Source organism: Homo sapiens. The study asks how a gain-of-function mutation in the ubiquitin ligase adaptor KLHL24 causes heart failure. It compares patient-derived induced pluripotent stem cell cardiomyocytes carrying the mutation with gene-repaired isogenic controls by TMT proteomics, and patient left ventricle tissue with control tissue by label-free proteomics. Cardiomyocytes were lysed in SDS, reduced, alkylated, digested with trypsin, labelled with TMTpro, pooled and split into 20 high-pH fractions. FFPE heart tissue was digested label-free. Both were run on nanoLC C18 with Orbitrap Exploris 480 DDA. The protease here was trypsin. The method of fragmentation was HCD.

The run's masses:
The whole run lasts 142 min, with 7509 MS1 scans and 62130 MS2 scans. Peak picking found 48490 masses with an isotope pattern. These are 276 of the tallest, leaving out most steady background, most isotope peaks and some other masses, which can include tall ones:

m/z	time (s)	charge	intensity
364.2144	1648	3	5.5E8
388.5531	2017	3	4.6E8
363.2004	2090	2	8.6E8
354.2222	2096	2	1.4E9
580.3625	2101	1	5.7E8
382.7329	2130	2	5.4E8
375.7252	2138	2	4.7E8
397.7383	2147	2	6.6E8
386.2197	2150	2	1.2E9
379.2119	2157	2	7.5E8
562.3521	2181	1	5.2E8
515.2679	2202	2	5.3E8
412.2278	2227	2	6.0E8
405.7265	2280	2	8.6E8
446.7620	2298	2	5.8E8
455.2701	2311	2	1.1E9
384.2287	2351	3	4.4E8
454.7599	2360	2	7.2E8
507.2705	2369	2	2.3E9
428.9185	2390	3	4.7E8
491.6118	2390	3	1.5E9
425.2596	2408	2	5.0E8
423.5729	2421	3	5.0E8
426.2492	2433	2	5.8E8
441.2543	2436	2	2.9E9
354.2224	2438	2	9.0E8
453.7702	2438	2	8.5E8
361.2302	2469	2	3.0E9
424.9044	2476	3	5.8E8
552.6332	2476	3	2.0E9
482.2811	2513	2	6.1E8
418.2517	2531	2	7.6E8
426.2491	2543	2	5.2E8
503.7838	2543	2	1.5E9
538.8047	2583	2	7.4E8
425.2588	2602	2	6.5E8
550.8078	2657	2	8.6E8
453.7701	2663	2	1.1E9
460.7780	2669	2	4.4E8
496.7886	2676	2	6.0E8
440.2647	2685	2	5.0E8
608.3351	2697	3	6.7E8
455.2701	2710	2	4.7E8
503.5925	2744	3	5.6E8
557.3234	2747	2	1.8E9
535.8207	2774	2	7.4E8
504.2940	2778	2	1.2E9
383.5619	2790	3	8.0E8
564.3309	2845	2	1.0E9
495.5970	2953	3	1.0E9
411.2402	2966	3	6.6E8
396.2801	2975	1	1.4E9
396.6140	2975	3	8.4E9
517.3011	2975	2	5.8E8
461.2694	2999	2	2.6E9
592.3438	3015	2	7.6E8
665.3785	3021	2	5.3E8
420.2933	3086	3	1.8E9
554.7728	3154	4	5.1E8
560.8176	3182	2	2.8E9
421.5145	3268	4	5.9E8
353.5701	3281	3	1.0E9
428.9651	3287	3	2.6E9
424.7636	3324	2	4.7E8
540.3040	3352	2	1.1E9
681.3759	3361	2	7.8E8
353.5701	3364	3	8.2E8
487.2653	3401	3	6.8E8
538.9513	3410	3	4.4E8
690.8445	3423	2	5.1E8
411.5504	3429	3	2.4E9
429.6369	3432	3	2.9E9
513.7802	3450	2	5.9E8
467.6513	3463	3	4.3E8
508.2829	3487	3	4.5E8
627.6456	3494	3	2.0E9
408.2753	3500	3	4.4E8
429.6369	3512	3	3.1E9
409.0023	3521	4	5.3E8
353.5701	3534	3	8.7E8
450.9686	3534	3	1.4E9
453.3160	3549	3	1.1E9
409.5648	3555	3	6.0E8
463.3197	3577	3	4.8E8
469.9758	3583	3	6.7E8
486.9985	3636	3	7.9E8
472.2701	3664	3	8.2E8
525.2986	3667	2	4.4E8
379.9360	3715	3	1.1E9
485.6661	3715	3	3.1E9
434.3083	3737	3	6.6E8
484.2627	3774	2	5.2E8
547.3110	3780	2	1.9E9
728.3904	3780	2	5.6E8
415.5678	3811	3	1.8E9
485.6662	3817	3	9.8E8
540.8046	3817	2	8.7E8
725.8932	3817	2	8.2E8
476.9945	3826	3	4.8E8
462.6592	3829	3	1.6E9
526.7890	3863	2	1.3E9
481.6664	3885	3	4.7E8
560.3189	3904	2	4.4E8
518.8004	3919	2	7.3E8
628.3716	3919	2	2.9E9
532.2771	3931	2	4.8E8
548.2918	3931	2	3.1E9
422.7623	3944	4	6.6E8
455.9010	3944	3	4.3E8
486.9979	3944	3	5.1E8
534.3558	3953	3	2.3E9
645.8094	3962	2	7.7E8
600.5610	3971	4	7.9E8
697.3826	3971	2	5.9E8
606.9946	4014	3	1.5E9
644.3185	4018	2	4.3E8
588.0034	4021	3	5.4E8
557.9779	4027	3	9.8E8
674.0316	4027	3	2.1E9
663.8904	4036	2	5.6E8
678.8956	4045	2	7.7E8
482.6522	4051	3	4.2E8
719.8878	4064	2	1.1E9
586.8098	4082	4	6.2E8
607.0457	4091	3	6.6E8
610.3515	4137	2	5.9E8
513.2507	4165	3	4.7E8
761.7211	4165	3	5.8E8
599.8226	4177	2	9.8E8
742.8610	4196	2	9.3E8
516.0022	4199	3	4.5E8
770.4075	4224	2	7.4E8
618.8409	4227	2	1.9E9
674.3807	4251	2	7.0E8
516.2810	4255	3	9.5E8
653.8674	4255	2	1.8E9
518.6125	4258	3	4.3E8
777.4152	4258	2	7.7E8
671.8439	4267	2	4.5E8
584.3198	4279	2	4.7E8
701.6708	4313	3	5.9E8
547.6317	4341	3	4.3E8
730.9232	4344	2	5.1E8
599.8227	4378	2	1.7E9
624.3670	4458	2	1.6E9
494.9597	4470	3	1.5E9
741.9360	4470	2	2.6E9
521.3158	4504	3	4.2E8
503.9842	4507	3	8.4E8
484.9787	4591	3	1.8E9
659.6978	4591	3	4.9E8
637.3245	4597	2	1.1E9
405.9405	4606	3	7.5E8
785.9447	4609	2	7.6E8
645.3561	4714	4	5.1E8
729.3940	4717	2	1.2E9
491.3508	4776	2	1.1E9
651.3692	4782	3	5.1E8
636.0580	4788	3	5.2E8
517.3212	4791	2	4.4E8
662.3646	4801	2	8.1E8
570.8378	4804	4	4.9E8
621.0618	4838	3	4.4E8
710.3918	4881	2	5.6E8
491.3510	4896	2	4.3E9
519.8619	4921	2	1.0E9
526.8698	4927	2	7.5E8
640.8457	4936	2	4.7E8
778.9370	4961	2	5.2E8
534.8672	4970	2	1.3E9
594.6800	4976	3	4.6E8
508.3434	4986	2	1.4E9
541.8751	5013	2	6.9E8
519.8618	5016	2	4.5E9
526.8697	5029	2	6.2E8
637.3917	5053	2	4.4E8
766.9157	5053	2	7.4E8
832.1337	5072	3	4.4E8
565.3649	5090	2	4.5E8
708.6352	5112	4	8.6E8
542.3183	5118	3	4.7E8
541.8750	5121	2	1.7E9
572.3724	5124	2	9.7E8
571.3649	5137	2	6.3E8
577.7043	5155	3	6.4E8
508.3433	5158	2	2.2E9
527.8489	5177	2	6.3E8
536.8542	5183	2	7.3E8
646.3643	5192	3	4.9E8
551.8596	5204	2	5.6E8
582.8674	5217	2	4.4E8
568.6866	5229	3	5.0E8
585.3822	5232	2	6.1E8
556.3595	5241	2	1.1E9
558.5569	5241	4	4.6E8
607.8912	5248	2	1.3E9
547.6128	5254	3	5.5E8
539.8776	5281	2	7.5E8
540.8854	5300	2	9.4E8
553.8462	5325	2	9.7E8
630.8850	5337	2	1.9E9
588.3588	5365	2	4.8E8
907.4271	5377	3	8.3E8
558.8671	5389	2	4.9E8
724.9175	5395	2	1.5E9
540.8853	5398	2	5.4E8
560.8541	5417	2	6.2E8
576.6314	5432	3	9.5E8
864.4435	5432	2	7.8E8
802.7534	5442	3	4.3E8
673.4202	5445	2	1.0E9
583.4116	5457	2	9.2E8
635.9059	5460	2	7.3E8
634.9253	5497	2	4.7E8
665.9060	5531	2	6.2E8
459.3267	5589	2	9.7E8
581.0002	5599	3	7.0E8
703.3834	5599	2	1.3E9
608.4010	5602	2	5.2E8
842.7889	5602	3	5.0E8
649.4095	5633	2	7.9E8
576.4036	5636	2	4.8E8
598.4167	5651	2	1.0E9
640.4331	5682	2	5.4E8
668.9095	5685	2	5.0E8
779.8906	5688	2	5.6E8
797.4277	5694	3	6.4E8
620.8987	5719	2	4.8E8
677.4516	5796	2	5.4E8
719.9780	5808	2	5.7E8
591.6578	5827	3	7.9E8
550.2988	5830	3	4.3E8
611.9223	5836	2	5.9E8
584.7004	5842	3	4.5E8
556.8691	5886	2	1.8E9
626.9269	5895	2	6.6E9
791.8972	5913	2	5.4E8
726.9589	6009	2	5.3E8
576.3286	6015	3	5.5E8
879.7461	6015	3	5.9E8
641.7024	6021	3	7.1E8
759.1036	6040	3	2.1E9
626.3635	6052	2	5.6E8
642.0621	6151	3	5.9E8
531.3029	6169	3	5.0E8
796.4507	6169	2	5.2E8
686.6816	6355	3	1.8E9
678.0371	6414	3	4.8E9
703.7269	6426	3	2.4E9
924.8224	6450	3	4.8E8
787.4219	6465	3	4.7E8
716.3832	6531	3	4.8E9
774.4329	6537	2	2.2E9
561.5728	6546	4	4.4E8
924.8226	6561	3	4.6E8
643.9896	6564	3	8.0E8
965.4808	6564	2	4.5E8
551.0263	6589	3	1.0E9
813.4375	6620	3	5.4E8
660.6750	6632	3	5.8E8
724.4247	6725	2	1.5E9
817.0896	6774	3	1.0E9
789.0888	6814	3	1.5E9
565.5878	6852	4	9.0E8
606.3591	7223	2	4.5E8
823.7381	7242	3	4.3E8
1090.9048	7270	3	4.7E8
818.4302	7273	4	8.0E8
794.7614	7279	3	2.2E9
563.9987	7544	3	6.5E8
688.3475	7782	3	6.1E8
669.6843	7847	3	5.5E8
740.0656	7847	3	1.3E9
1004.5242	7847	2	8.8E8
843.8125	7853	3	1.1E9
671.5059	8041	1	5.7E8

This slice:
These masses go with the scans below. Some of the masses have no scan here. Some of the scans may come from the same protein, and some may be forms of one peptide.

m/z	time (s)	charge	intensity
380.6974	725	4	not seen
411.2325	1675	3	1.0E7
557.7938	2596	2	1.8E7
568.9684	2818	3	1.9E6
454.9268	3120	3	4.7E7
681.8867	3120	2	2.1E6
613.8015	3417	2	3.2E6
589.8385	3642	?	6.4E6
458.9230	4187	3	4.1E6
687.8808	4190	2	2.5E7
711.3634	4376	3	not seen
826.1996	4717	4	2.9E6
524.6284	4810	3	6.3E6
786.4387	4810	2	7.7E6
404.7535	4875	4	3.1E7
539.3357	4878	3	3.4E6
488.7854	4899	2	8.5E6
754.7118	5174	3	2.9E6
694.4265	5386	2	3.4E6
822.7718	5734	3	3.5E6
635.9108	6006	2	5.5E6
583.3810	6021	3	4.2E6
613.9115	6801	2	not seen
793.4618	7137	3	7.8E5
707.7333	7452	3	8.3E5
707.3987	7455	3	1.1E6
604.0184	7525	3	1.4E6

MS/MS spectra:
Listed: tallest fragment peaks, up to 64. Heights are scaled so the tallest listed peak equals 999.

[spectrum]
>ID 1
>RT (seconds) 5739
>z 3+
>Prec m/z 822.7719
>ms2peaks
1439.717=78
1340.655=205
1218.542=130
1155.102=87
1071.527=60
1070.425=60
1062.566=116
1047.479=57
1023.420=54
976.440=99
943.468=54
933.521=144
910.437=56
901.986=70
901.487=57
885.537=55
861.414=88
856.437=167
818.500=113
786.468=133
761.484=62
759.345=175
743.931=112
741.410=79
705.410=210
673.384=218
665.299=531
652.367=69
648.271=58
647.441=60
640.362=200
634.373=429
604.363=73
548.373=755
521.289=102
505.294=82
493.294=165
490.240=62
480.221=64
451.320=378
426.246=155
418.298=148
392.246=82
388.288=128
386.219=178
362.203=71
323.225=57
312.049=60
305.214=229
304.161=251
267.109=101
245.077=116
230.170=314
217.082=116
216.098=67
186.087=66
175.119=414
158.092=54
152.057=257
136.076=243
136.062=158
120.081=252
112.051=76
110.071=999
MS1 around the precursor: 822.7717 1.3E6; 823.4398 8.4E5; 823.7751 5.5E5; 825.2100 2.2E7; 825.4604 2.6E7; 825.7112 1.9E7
Assigned peaks:
451.320 → y1
548.373 → y2
647.441 → y3
761.484 → y4
418.298 → b1
634.373 → b3
705.410 → b4
818.500 → b5
933.521 → b6
1062.566 → b7
1340.655 → b9
1439.717 → b10
910.437 → b13^2
505.294 → y6-H2O^2
480.221 → internal-VHEN
110.071 → immonium H
136.076 → immonium Y
305.214 → intact tag
Candidate: [TMTpro]-LTDAIDEYDVHENVPK[TMTpro] [secure]

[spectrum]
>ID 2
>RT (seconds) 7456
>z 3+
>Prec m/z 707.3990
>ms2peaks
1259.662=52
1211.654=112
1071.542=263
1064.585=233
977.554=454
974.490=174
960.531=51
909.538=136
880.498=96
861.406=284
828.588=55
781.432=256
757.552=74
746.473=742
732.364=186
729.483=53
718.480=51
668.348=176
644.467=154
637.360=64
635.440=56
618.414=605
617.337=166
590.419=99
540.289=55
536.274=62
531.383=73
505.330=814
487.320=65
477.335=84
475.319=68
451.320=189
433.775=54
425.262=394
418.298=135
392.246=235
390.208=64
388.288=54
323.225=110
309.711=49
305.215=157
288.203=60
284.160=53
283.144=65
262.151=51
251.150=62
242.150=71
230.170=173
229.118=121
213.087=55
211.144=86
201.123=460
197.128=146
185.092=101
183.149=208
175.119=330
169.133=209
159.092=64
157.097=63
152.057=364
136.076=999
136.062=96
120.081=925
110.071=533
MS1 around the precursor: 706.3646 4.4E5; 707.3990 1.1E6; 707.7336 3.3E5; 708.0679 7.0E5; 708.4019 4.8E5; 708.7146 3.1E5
Assigned peaks:
175.119 → y1
288.203 → y2
425.262 → y3
540.289 → y4
668.348 → y5
781.432 → y6
880.498 → y7
977.554 → y8
1064.585 → y9
1211.654 → y10
392.246 → b1
505.330 → b2
618.414 → b3
746.473 → b4
909.538 → b5
960.531 → y8-NH3
487.320 → b2-H2O
477.335 → a2
590.419 → a3
718.480 → a4
157.097 → internal-SP-CO
169.133 → internal-PV-CO
185.092 → internal-SP
197.128 → internal-PV
242.150 → internal-IQ
251.150 → internal-HL
284.160 → internal-SPV
110.071 → immonium H
120.081 → immonium F
136.076 → immonium Y
305.215 → intact tag
Candidate: [TMTpro]-SLIQYFSPVIQDHLR [secure]

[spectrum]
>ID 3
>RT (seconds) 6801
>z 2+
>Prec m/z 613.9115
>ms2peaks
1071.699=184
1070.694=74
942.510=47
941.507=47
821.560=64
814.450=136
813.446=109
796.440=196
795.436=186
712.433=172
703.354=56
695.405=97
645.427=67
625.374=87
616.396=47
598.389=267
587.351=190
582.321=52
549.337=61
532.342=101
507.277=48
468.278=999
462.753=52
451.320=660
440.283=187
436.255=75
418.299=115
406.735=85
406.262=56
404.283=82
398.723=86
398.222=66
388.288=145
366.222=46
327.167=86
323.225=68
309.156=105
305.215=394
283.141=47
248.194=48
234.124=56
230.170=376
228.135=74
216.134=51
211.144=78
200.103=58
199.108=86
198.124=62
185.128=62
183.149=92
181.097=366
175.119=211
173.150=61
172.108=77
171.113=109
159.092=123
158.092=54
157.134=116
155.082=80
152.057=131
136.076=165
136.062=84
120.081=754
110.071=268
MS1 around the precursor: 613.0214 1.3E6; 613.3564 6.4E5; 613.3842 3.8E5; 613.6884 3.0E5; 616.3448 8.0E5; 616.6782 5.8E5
Assigned peaks:
175.119 → y1
821.560 → y7
406.262 → b1
616.396 → b3
158.092 → y1-NH3
598.389 → b3-H2O
305.215 → intact tag
Candidate: [TMTpro]-TPIPLLLR [probable]

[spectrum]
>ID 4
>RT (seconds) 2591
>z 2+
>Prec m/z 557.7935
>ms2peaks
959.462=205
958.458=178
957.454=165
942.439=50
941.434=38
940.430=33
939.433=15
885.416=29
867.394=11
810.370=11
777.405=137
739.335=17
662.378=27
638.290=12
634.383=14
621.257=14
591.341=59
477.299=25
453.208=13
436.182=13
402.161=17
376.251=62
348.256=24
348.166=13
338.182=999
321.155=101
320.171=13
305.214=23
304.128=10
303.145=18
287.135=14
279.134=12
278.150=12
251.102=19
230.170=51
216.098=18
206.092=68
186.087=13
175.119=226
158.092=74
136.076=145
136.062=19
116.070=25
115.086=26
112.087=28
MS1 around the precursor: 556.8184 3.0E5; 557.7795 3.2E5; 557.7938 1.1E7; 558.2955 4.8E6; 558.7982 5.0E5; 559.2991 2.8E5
Assigned peaks:
175.119 → y1
338.182 → y2
453.208 → y3
638.290 → y5
739.335 → y6
376.251 → b1
477.299 → b2
591.341 → b3
662.378 → b4
777.405 → b5
158.092 → y1-NH3
320.171 → y2-H2O
321.155 → y2-NH3
436.182 → y3-NH3
621.257 → y5-NH3
348.256 → a1
634.383 → a4
186.087 → internal-NA
216.098 → internal-TN
287.135 → internal-TNA
402.161 → internal-TNAD
112.087 → immonium R-NH3
136.076 → immonium Y
305.214 → intact tag
Candidate: [TMTpro]-ATNADYR [secure]

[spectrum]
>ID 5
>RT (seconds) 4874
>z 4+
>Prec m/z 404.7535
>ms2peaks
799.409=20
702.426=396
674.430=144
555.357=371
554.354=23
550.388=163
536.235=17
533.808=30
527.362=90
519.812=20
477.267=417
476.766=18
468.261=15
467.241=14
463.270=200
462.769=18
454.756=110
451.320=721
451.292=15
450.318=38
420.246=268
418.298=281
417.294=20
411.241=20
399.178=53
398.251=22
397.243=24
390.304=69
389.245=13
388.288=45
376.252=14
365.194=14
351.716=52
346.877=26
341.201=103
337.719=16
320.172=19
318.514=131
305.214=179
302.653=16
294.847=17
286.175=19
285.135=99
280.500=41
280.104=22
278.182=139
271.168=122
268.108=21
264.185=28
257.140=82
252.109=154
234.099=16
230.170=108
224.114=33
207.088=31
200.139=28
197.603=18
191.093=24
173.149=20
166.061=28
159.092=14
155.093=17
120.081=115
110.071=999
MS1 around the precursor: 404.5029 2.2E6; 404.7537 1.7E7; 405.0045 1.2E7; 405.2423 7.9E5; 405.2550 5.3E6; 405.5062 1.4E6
Assigned peaks:
451.320 → y1
550.388 → y2
418.298 → b1
555.357 → b2
278.182 → b2^2
702.426 → b3
351.716 → b3^2
420.246 → b4^2
280.500 → b4^3
477.267 → b5^2
318.514 → b5^3
533.808 → b6^2
411.241 → b4-H2O^2
468.261 → b5-H2O^2
390.304 → a1
527.362 → a2
674.430 → a3
224.114 → internal-HN-CO
252.109 → internal-HN
257.140 → internal-HF-CO
285.135 → internal-HF
365.194 → internal-HNL
399.178 → internal-FHN
536.235 → internal-HFHN
110.071 → immonium H
120.081 → immonium F
305.214 → intact tag
Candidate: [TMTpro]-LHFHNLVK[TMTpro] [secure]

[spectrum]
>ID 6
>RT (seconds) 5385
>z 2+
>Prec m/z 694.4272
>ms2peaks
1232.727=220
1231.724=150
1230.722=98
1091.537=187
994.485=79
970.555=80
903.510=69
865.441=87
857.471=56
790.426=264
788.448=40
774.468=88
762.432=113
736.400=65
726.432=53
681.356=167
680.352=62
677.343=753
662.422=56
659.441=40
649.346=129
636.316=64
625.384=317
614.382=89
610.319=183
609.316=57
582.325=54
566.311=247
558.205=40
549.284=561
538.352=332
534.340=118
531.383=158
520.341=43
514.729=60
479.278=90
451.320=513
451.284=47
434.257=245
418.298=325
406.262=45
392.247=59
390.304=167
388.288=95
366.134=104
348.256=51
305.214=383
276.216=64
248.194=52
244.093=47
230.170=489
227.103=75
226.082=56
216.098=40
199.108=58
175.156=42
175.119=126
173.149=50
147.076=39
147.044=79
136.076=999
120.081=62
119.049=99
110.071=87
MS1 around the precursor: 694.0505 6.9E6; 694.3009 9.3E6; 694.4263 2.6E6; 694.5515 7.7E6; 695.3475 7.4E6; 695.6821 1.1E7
Assigned peaks:
451.320 → y1
726.432 → y4
857.471 → y5
970.555 → y6
418.298 → b1
531.383 → b2
662.422 → b3
390.304 → a1
305.214 → intact tag
Candidate: [TMTpro]-LLMSSTK[TMTpro] [probable]

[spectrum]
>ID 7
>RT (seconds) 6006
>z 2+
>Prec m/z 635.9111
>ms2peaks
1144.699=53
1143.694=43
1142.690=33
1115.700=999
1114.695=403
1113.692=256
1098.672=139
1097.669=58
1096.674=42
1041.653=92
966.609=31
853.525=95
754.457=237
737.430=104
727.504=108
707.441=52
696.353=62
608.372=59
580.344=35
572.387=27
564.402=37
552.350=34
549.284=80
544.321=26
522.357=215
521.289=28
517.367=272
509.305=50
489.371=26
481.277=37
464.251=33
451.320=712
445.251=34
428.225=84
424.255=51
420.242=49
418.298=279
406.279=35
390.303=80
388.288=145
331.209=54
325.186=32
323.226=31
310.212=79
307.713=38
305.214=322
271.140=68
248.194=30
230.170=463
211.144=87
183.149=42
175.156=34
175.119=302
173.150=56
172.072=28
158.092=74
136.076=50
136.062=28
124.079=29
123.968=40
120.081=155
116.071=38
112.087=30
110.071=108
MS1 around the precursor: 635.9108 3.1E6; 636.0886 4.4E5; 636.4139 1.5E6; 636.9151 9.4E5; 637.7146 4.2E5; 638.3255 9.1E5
Assigned peaks:
175.119 → y1
331.209 → y3
445.251 → y4
544.321 → y5
754.457 → y7
853.525 → y8
418.298 → b1
517.367 → b2
727.504 → b4
158.092 → y1-NH3
428.225 → y4-NH3
737.430 → y7-NH3
390.303 → a1
489.371 → a2
271.140 → internal-VNG
310.212 → internal-VPL
424.255 → internal-PLVN
481.277 → internal-PLVNG
580.344 → internal-PLVNGV
112.087 → immonium R-NH3
305.214 → intact tag
Candidate: [TMTpro]-LVPLVNGVR [secure]

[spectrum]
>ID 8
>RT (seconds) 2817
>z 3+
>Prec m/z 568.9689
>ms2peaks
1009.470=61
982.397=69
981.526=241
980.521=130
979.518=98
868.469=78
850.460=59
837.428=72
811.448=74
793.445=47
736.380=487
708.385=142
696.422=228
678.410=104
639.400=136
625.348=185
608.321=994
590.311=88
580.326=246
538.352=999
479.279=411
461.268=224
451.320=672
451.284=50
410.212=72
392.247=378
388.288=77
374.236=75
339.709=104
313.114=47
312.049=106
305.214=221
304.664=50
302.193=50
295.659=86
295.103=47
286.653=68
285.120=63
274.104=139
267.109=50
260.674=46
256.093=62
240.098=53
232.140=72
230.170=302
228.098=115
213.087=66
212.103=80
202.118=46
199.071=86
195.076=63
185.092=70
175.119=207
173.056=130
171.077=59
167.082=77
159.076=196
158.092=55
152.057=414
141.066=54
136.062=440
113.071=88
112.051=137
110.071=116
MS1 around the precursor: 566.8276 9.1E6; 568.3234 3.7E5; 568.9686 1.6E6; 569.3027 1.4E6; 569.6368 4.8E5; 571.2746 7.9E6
Assigned peaks:
451.320 → y1
538.352 → y2
639.400 → y3
696.422 → y4
811.448 → y5
868.469 → y6
392.247 → b1
479.279 → b2
608.321 → b3
736.380 → b4
837.428 → b5
1009.470 → b7
260.674 → y2-H2O^2
678.410 → y4-H2O
339.709 → y4-H2O^2
793.445 → y5-H2O
850.460 → y6-H2O
461.268 → b2-H2O
590.311 → b3-H2O
451.284 → a2
580.326 → a3
708.385 → a4
141.066 → internal-TG-H2O
159.076 → internal-TG
173.056 → internal-GD
256.093 → internal-TGD-H2O
274.104 → internal-TGD
305.214 → intact tag
Candidate: [TMTpro]-SSEQTGDGTSK[TMTpro] [secure]

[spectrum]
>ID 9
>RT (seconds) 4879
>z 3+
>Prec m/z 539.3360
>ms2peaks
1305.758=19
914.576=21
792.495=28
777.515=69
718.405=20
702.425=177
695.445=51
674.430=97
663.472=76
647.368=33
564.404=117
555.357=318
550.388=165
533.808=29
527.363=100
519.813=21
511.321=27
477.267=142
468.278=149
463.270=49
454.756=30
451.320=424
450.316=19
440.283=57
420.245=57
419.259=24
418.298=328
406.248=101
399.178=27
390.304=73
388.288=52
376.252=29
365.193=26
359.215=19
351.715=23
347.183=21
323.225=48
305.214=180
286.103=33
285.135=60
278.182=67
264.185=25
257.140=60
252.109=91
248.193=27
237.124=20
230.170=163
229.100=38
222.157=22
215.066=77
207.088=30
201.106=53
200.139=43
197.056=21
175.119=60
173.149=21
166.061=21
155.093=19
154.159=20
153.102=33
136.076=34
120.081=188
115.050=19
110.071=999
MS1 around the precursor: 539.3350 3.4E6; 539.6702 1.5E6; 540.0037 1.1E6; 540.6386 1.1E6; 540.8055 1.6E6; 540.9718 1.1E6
Same neutral mass as scan 5, at another charge and at about the same time. The peaks in common include that scan's b2^2, b3, b3^2, b4^2, b5^2, b6^2, y1 and y2.
Assigned peaks:
451.320 → y1
550.388 → y2
663.472 → y3
777.515 → y4
914.576 → y5
418.298 → b1
555.357 → b2
278.182 → b2^2
702.425 → b3
351.715 → b3^2
420.245 → b4^2
477.267 → b5^2
533.808 → b6^2
390.304 → a1
527.363 → a2
674.430 → a3
252.109 → internal-HN
257.140 → internal-HF-CO
285.135 → internal-HF
365.193 → internal-HNL
399.178 → internal-FHN
110.071 → immonium H
120.081 → immonium F
305.214 → intact tag
Candidate: [TMTpro]-LHFHNLVK[TMTpro] [secure]

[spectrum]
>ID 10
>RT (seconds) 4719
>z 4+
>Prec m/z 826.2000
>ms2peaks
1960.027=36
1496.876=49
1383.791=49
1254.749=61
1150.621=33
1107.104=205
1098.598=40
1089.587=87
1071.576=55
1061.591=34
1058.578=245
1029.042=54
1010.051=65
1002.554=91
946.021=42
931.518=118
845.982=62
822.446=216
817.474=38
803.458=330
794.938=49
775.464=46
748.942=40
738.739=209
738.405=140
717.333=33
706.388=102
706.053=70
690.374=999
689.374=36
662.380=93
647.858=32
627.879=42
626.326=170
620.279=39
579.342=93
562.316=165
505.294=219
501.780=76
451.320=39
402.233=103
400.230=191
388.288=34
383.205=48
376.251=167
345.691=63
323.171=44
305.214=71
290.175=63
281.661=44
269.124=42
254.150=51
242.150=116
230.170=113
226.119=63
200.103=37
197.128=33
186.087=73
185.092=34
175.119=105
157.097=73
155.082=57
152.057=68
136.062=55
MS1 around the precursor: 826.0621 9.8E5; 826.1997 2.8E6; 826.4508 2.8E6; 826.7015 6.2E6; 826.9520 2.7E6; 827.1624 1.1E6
Assigned peaks:
175.119 → y1
400.230 → y3
626.326 → y5
822.446 → y7
1254.749 → y8
627.879 → y8^2
1383.791 → y9
1496.876 → y10
748.942 → y10^2
817.474 → y11^2
845.982 → y12^2
946.021 → y14^2
1010.051 → y16^2
1058.578 → y17^2
706.053 → y17^3
1107.104 → y18^2
738.405 → y18^3
1150.621 → y19^2
376.251 → b1
505.294 → b2
562.316 → b3
690.374 → b4
803.458 → b5
931.518 → b6
1002.554 → b7
1089.587 → b8
383.205 → y3-NH3
1098.598 → y18-NH3^2
1071.576 → b8-H2O
662.380 → a4
775.464 → a5
1061.591 → a8
155.082 → internal-PG
157.097 → internal-SP-CO
185.092 → internal-SP
186.087 → internal-GQ
197.128 → internal-PV
200.103 → internal-QA
226.119 → internal-PQ
242.150 → internal-QL
323.171 → internal-PPGA
305.214 → intact tag
706.388 → y17^3+i
738.739 → y18^3+i
Candidate: [TMTpro]-AEGQLQASPPGAAEGHLEK[TMTpro]PVPEPQR [secure]

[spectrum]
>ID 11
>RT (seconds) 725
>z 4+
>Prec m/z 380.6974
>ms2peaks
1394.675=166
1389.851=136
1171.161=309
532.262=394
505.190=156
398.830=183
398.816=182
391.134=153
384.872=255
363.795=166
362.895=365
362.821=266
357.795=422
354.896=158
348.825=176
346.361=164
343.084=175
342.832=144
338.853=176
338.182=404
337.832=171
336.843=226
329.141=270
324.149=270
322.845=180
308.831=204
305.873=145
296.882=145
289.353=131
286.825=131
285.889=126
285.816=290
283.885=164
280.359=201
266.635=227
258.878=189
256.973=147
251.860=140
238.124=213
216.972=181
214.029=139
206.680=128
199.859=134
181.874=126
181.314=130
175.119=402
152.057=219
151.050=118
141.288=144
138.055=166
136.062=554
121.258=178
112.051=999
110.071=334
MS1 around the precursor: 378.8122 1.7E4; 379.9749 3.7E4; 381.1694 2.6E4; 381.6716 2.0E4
Assigned peaks: -
Candidate: no confident match

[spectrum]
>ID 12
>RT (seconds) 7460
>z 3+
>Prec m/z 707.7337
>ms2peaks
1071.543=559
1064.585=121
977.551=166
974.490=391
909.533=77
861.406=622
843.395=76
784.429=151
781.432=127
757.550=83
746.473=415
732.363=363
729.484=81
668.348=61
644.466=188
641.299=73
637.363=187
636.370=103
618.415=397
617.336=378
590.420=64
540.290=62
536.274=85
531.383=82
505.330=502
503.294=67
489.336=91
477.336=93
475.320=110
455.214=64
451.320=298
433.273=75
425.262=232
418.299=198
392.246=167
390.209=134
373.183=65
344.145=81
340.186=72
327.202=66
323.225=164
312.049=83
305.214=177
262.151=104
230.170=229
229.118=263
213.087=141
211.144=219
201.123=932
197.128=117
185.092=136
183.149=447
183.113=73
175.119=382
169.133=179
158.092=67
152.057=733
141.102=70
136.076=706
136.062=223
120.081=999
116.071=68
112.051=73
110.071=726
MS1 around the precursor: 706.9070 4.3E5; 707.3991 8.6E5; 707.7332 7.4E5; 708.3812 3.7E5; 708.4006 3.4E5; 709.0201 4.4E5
Assigned peaks:
175.119 → y1
425.262 → y3
540.290 → y4
668.348 → y5
781.432 → y6
977.551 → y8
1064.585 → y9
392.246 → b1
505.330 → b2
618.415 → b3
746.473 → b4
909.533 → b5
158.092 → y1-NH3
477.336 → a2
590.420 → a3
110.071 → immonium H
120.081 → immonium F
136.076 → immonium Y
305.214 → intact tag
Candidate: [TMTpro]-SLIQYFSPVIQDHLR as its M+1 isotope [secure]

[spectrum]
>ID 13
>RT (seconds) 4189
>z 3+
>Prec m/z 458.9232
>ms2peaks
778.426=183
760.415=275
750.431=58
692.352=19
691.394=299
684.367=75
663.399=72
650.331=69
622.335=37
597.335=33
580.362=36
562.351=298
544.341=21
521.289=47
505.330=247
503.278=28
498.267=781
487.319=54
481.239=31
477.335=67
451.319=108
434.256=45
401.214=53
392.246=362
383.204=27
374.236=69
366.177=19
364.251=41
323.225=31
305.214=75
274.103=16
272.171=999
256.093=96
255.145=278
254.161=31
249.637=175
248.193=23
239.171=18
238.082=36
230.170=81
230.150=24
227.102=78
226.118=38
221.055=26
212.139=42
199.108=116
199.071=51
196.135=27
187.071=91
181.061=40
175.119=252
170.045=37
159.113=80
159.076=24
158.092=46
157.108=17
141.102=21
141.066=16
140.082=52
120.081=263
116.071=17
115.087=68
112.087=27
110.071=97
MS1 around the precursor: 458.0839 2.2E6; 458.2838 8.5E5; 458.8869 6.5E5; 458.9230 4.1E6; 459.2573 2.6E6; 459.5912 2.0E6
Assigned peaks:
175.119 → y1
272.171 → y2
401.214 → y3
498.267 → y4
249.637 → y4^2
597.335 → y5
684.367 → y6
392.246 → b1
505.330 → b2
562.351 → b3
691.394 → b4
778.426 → b5
157.108 → y1-H2O
158.092 → y1-NH3
254.161 → y2-H2O
255.145 → y2-NH3
383.204 → y3-H2O
481.239 → y4-NH3
487.319 → b2-H2O
544.341 → b3-H2O
760.415 → b5-H2O
364.251 → a1
477.335 → a2
663.399 → a4
750.431 → a5
159.076 → internal-GE-CO
187.071 → internal-GE
199.108 → internal-PE-CO
227.102 → internal-PE
256.093 → internal-GES-H2O
274.103 → internal-GES
112.087 → immonium R-NH3
305.214 → intact tag
Candidate: [TMTpro]-SIGESVPEPR [secure]

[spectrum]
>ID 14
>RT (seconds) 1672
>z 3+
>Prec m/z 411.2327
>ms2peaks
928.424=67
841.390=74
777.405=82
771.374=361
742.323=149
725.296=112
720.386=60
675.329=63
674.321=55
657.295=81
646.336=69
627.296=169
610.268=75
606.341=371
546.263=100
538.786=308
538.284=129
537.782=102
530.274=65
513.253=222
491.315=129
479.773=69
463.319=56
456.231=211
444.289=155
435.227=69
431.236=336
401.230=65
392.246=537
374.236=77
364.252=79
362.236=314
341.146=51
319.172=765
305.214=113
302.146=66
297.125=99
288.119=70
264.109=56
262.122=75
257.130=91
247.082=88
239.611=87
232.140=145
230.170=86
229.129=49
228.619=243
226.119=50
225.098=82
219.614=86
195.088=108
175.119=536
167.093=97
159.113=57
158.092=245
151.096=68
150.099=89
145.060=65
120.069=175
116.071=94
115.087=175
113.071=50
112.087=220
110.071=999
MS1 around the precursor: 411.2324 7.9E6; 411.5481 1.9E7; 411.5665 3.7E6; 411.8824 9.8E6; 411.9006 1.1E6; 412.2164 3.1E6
Assigned peaks:
175.119 → y1
431.236 → y4
546.263 → y5
674.321 → y6
771.374 → y7
401.230 → b4^2
158.092 → y1-NH3
229.129 → y2-NH3
657.295 → y6-NH3
112.087 → immonium R-NH3
305.214 → intact tag
Candidate: [TMTpro]-RPQDGQAR [secure]
Likely interfering peptide: [TMTpro]-SVDNGHSGR (3+, m/z 411.55): y2 232.140, y3 319.172, y4 456.231, b2 491.315, y5 513.253, b3 606.341, y6 627.296, b4 720.386, y7 742.323, b5 777.405, y8 841.390

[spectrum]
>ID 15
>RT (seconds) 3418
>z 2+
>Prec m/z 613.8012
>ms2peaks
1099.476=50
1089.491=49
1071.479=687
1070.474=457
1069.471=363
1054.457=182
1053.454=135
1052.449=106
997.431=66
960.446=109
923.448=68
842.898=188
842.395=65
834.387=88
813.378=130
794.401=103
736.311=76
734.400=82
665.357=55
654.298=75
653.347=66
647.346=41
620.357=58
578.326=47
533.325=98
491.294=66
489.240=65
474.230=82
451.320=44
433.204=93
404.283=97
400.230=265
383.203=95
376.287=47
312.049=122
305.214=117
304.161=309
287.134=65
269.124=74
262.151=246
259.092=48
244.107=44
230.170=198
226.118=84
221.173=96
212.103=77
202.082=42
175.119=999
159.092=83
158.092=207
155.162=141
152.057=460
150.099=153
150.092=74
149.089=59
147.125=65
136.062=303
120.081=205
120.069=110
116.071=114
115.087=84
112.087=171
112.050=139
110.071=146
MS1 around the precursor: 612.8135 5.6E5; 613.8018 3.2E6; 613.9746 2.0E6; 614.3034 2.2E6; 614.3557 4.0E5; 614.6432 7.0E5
Assigned peaks:
175.119 → y1
304.161 → y2
433.204 → y3
736.311 → y6
491.294 → b1
578.326 → b2
665.357 → b3
794.401 → b4
923.448 → b5
158.092 → y1-NH3
287.134 → y2-NH3
647.346 → b3-H2O
112.087 → immonium R-NH3
159.092 → immonium W
305.214 → intact tag
Candidate: [TMTpro]-WSSEEER [secure]

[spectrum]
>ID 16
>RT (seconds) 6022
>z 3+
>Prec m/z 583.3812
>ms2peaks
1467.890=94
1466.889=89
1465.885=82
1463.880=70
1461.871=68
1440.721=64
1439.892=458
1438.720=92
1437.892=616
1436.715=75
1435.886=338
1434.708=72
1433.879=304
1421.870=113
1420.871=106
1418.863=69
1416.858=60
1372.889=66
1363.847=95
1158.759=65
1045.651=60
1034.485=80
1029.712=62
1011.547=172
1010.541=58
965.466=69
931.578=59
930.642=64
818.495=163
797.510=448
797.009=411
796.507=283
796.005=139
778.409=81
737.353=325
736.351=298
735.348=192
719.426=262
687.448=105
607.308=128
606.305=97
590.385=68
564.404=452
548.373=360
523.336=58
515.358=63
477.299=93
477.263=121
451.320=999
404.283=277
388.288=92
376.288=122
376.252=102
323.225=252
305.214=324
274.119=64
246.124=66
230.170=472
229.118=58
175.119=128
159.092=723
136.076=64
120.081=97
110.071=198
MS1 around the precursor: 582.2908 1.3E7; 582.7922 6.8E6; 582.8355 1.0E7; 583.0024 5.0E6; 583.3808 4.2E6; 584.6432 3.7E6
Assigned peaks:
451.320 → y1
548.373 → y2
930.642 → y5
1029.712 → y6
515.358 → y6^2
1158.759 → y7
1372.889 → y9
376.252 → b1
477.299 → b2
590.385 → b3
719.426 → b4
818.495 → b5
931.578 → b6
687.448 → y3-NH3
305.214 → intact tag
Candidate: [TMTpro]-ATLEVILRPK[TMTpro] [secure]

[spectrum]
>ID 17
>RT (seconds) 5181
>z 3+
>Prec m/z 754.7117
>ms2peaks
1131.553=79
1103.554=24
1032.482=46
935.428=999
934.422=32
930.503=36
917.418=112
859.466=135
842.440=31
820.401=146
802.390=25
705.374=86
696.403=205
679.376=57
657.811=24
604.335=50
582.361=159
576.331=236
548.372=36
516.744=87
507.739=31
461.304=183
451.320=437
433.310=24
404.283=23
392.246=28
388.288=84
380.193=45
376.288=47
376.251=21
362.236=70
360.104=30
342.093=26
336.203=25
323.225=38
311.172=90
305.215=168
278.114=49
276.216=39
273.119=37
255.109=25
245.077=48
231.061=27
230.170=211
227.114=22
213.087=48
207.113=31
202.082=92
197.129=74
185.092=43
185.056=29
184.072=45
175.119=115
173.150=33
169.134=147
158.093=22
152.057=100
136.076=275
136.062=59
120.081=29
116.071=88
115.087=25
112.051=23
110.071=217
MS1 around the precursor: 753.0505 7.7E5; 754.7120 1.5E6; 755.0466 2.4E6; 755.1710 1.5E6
Assigned peaks:
451.320 → y1
582.361 → y2
696.403 → y3
859.466 → y4
930.503 → y5
362.236 → b1
461.304 → b2
576.331 → b3
705.374 → b4
820.401 → b5
935.428 → b6
1032.482 → b7
1131.553 → b8
679.376 → y3-NH3
842.440 → y4-NH3
802.390 → b5-H2O
917.418 → b6-H2O
433.310 → a2
1103.554 → a8
169.134 → internal-PV-CO
184.072 → internal-NS-H2O
185.092 → internal-DP-CO
197.129 → internal-PV
202.082 → internal-NS
213.087 → internal-DP
231.061 → internal-DD
245.077 → internal-DE
255.109 → internal-NSA-H2O
273.119 → internal-NSA
278.114 → internal-YN
311.172 → internal-PVN
342.093 → internal-DED-H2O
360.104 → internal-DED
136.076 → immonium Y
305.215 → intact tag
Candidate: [TMTpro]-GVDEDDPVNSAYNMK[TMTpro] [secure]

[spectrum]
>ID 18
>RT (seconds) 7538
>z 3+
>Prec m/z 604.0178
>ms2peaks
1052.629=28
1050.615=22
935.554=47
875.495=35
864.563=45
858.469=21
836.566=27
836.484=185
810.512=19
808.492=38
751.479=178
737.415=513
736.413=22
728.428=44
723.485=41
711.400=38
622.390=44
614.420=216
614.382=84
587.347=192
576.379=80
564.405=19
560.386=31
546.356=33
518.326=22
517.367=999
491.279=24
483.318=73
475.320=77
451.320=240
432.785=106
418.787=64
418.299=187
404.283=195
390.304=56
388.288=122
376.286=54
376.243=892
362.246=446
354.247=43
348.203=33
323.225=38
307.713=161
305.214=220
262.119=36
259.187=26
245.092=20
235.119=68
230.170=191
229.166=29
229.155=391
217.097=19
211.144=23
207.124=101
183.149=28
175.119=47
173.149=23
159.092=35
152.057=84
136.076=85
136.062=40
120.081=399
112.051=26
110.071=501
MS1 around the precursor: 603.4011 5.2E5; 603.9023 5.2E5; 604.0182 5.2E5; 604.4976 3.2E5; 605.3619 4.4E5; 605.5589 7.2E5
Assigned peaks:
451.320 → y1
614.382 → y2
728.428 → y3
875.495 → y4
418.299 → b1
475.320 → b2
622.390 → b3
737.415 → b4
836.484 → b5
935.554 → b6
711.400 → y3-NH3
858.469 → y4-NH3
390.304 → a1
808.492 → a5
120.081 → immonium F
136.076 → immonium Y
305.214 → intact tag
Candidate: [TMTpro]-LGFDVVFNYK[TMTpro] [secure]

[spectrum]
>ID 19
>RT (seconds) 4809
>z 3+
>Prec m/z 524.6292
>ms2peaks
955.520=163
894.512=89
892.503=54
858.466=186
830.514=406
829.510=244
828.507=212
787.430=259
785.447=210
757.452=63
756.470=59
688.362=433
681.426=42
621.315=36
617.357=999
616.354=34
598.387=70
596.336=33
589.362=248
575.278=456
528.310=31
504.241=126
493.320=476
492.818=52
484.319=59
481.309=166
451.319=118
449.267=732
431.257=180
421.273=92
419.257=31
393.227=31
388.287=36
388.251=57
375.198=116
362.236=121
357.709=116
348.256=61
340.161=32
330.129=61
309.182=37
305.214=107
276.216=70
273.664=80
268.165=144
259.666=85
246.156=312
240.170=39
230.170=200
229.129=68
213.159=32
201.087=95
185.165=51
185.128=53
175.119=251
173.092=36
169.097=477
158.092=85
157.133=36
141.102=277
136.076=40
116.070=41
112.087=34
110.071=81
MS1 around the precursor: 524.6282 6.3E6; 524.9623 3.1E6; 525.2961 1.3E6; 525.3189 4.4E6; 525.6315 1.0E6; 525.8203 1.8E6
Assigned peaks:
175.119 → y1
246.156 → y2
375.198 → y3
504.241 → y4
575.278 → y5
688.362 → y6
787.430 → y7
858.466 → y8
955.520 → y9
362.236 → b1
449.267 → b2
617.357 → b4
785.447 → b6
158.092 → y1-NH3
229.129 → y2-NH3
431.257 → b2-H2O
528.310 → b3-H2O
421.273 → a2
589.362 → a4
757.452 → a6
141.102 → internal-PA-CO
157.133 → internal-LA-CO
169.097 → internal-PA
173.092 → internal-AE-CO
185.128 → internal-LA
185.165 → internal-VL-CO
201.087 → internal-AE
213.159 → internal-VL
268.165 → internal-PAV
330.129 → internal-AEE
112.087 → immonium R-NH3
305.214 → intact tag
Candidate: [TMTpro]-GSPAPAVLAEEAR [secure]

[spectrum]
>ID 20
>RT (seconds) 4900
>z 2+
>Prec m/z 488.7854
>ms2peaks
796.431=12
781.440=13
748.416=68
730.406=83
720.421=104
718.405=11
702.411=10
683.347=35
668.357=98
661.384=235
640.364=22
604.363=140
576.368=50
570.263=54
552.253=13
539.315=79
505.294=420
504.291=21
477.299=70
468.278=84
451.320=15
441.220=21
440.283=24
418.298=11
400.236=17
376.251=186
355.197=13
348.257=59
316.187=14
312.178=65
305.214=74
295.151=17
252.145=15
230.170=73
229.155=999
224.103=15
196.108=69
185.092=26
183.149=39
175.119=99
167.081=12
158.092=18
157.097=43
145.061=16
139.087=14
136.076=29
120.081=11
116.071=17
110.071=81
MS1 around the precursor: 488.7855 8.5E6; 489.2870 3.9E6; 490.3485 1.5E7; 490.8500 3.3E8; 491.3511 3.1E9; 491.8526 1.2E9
Assigned peaks:
229.155 → y2
316.187 → y3
376.251 → b1
505.294 → b2
604.363 → b3
661.384 → b4
748.416 → b5
355.197 → y4-H2O
730.406 → b5-H2O
348.257 → a1
477.299 → a2
576.368 → a3
720.421 → a5
145.061 → internal-GS
157.097 → internal-VG
167.081 → internal-SP-H2O
185.092 → internal-SP
305.214 → intact tag
Candidate: [TMTpro]-AEVGSPL [probable]

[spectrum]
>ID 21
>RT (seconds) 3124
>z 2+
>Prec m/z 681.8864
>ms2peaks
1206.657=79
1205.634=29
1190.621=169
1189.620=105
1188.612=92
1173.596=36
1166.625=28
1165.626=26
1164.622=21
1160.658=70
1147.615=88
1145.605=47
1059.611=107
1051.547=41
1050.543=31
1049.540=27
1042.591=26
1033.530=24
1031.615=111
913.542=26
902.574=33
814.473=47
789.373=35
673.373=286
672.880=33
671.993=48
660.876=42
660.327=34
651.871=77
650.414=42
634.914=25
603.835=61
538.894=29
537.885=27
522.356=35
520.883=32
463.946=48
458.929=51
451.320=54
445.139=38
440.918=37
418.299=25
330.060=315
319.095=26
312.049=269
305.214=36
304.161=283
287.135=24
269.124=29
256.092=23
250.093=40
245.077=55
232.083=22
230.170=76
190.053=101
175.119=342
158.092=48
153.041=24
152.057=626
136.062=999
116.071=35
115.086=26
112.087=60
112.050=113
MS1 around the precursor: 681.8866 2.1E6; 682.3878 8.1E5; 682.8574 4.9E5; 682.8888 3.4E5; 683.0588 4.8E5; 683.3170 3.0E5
Assigned peaks:
175.119 → y1
304.161 → y2
660.327 → y5
789.373 → y6
418.299 → b1
1059.611 → b6
158.092 → y1-NH3
287.135 → y2-NH3
814.473 → b4-NH3
913.542 → b5-NH3
1042.591 → b6-NH3
1031.615 → a6
672.880 → precursor-H2O^2
673.373 → precursor-NH3^2
112.087 → immonium R-NH3
305.214 → intact tag
Candidate: [TMTpro]-LREQVEER [secure]

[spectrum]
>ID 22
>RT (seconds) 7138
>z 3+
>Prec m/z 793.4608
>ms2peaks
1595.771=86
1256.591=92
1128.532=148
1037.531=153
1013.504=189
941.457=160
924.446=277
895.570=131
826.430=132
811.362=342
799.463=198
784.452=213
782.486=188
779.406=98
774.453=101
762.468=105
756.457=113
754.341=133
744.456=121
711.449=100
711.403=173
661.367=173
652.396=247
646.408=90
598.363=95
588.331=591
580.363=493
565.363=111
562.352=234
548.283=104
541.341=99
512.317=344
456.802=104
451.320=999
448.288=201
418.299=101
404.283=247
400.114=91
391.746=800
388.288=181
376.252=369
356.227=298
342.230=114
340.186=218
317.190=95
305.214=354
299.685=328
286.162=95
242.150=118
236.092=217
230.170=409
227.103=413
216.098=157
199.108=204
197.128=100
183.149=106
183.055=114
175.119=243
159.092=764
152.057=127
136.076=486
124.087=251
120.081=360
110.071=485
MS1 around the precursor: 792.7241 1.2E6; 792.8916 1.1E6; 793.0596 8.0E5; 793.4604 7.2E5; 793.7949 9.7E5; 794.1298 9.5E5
Assigned peaks:
451.320 → y1
565.363 → y2
652.396 → y3
799.463 → y4
404.283 → b1
541.341 → b2
598.363 → b3
299.685 → b3^2
711.449 → b4
356.227 → b4^2
782.486 → b5
391.746 → b5^2
895.570 → b6
448.288 → b6^2
512.317 → b7^2
242.150 → internal-GLA
110.071 → immonium H
120.081 → immonium F
305.214 → intact tag
Candidate: [TMTpro]-VHGLALQISENLFSNK[TMTpro] [secure]
Likely interfering peptide: [TMTpro]-APDPVPELQDSFYAELQR (3+, m/z 793.74): y1 175.119, b3 588.331, y6 779.406, b5 784.452, y8 1013.504, y9 1128.532, y10 1256.591, y13 1595.771

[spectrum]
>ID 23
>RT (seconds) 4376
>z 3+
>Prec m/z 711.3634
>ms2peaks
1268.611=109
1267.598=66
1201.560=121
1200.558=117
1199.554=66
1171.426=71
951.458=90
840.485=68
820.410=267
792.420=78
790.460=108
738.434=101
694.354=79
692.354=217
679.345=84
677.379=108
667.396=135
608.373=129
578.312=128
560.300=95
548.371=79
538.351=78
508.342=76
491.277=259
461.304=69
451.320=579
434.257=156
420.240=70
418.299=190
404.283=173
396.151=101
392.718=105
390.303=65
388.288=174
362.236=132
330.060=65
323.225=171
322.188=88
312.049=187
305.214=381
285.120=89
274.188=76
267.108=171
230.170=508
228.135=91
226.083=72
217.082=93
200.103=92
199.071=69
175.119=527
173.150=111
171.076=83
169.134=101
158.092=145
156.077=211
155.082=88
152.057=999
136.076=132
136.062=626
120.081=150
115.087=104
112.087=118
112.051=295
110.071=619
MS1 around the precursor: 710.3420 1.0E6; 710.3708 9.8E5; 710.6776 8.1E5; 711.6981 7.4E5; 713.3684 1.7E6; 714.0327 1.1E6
Assigned peaks:
451.320 → y1
667.396 → y3
738.434 → y4
420.240 → y5^2
362.236 → b1
491.277 → b2
578.312 → b3
692.354 → b4
820.410 → b5
951.458 → b6
560.300 → b3-H2O
792.420 → a5
305.214 → intact tag
Candidate: [TMTpro]-GESNQMNLDTASEK[TMTpro] [secure]

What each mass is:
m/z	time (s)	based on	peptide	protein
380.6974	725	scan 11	no label	-
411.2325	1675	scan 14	[TMTpro]-RPQDGQAR	MTHFD1L
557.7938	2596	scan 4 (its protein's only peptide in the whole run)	[TMTpro]-ATNADYR	ENDOG (rests on one peptide)
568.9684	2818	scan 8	[TMTpro]-SSEQTGDGTSK[TMTpro]	CCDC92
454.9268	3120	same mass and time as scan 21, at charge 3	[TMTpro]-LREQVEER	NOP56
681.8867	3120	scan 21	[TMTpro]-LREQVEER	NOP56
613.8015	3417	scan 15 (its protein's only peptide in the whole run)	[TMTpro]-WSSEEER	SLC49A4 (rests on one peptide)
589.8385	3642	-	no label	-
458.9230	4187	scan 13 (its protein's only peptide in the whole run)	[TMTpro]-SIGESVPEPR	GMPPB (rests on one peptide)
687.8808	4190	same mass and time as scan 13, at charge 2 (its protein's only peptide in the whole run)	[TMTpro]-SIGESVPEPR	GMPPB (rests on one peptide)
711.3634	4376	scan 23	[TMTpro]-GESNQMNLDTASEK[TMTpro]	RNF2
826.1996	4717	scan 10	[TMTpro]-AEGQLQASPPGAAEGHLEK[TMTpro]PVPEPQR	NDUFV3
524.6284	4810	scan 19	[TMTpro]-GSPAPAVLAEEAR	NDUFV3
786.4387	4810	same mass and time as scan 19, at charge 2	[TMTpro]-GSPAPAVLAEEAR	NDUFV3
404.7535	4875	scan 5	[TMTpro]-LHFHNLVK[TMTpro]	NOP56
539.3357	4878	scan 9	[TMTpro]-LHFHNLVK[TMTpro]	NOP56
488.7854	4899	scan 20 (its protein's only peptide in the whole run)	[TMTpro]-AEVGSPL	CISD3 (rests on one peptide)
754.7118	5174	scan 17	[TMTpro]-GVDEDDPVNSAYNMK[TMTpro]	SPG11
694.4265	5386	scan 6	[TMTpro]-LLMSSTK[TMTpro]	EXOSC5
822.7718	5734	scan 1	[TMTpro]-LTDAIDEYDVHENVPK[TMTpro]	SPG11
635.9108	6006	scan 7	[TMTpro]-LVPLVNGVR	MTHFD1L
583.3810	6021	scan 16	[TMTpro]-ATLEVILRPK[TMTpro]	EXOSC5
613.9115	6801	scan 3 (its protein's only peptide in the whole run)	[TMTpro]-TPIPLLLR	SRCAP (rests on one peptide)
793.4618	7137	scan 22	[TMTpro]-VHGLALQISENLFSNK[TMTpro]	MTHFD1L
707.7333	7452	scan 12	[TMTpro]-SLIQYFSPVIQDHLR as its M+1 isotope	SPG11
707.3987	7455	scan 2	[TMTpro]-SLIQYFSPVIQDHLR	SPG11
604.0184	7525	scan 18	[TMTpro]-LGFDVVFNYK[TMTpro]	PTGR1

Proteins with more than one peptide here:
- Scans 1, 2, 12 and 17: 3 peptides of Spatacsin (SPG11, Q96JI7). These scans cover residues 312-326, 661-676 and 1390-1404 of its 2443 residues.
- Scans 5, 9 and 21: 2 peptides of Nucleolar protein 56 (NOP56, O00567). These scans cover residues 127-134 and 397-404 of its 594 residues.
- Scans 6 and 16: 2 peptides of Exosome complex component RRP46 (EXOSC5, Q9NQT4). These scans cover residues 74-83 and 192-198 of its 235 residues.
- Scans 7, 14 and 22: 3 peptides of Monofunctional C1-tetrahydrofolate synthase, mitochondrial (MTHFD1L, Q6UB35). These scans cover residues 51-58, 153-168 and 522-530 of its 978 residues.
- Scans 10 and 19: 2 peptides of Isoform 2 of NADH dehydrogenase [ubiquinone] flavoprotein 3, mitochondrial (NDUFV3, P56181-2). These scans cover residues 305-343 of its 473 residues.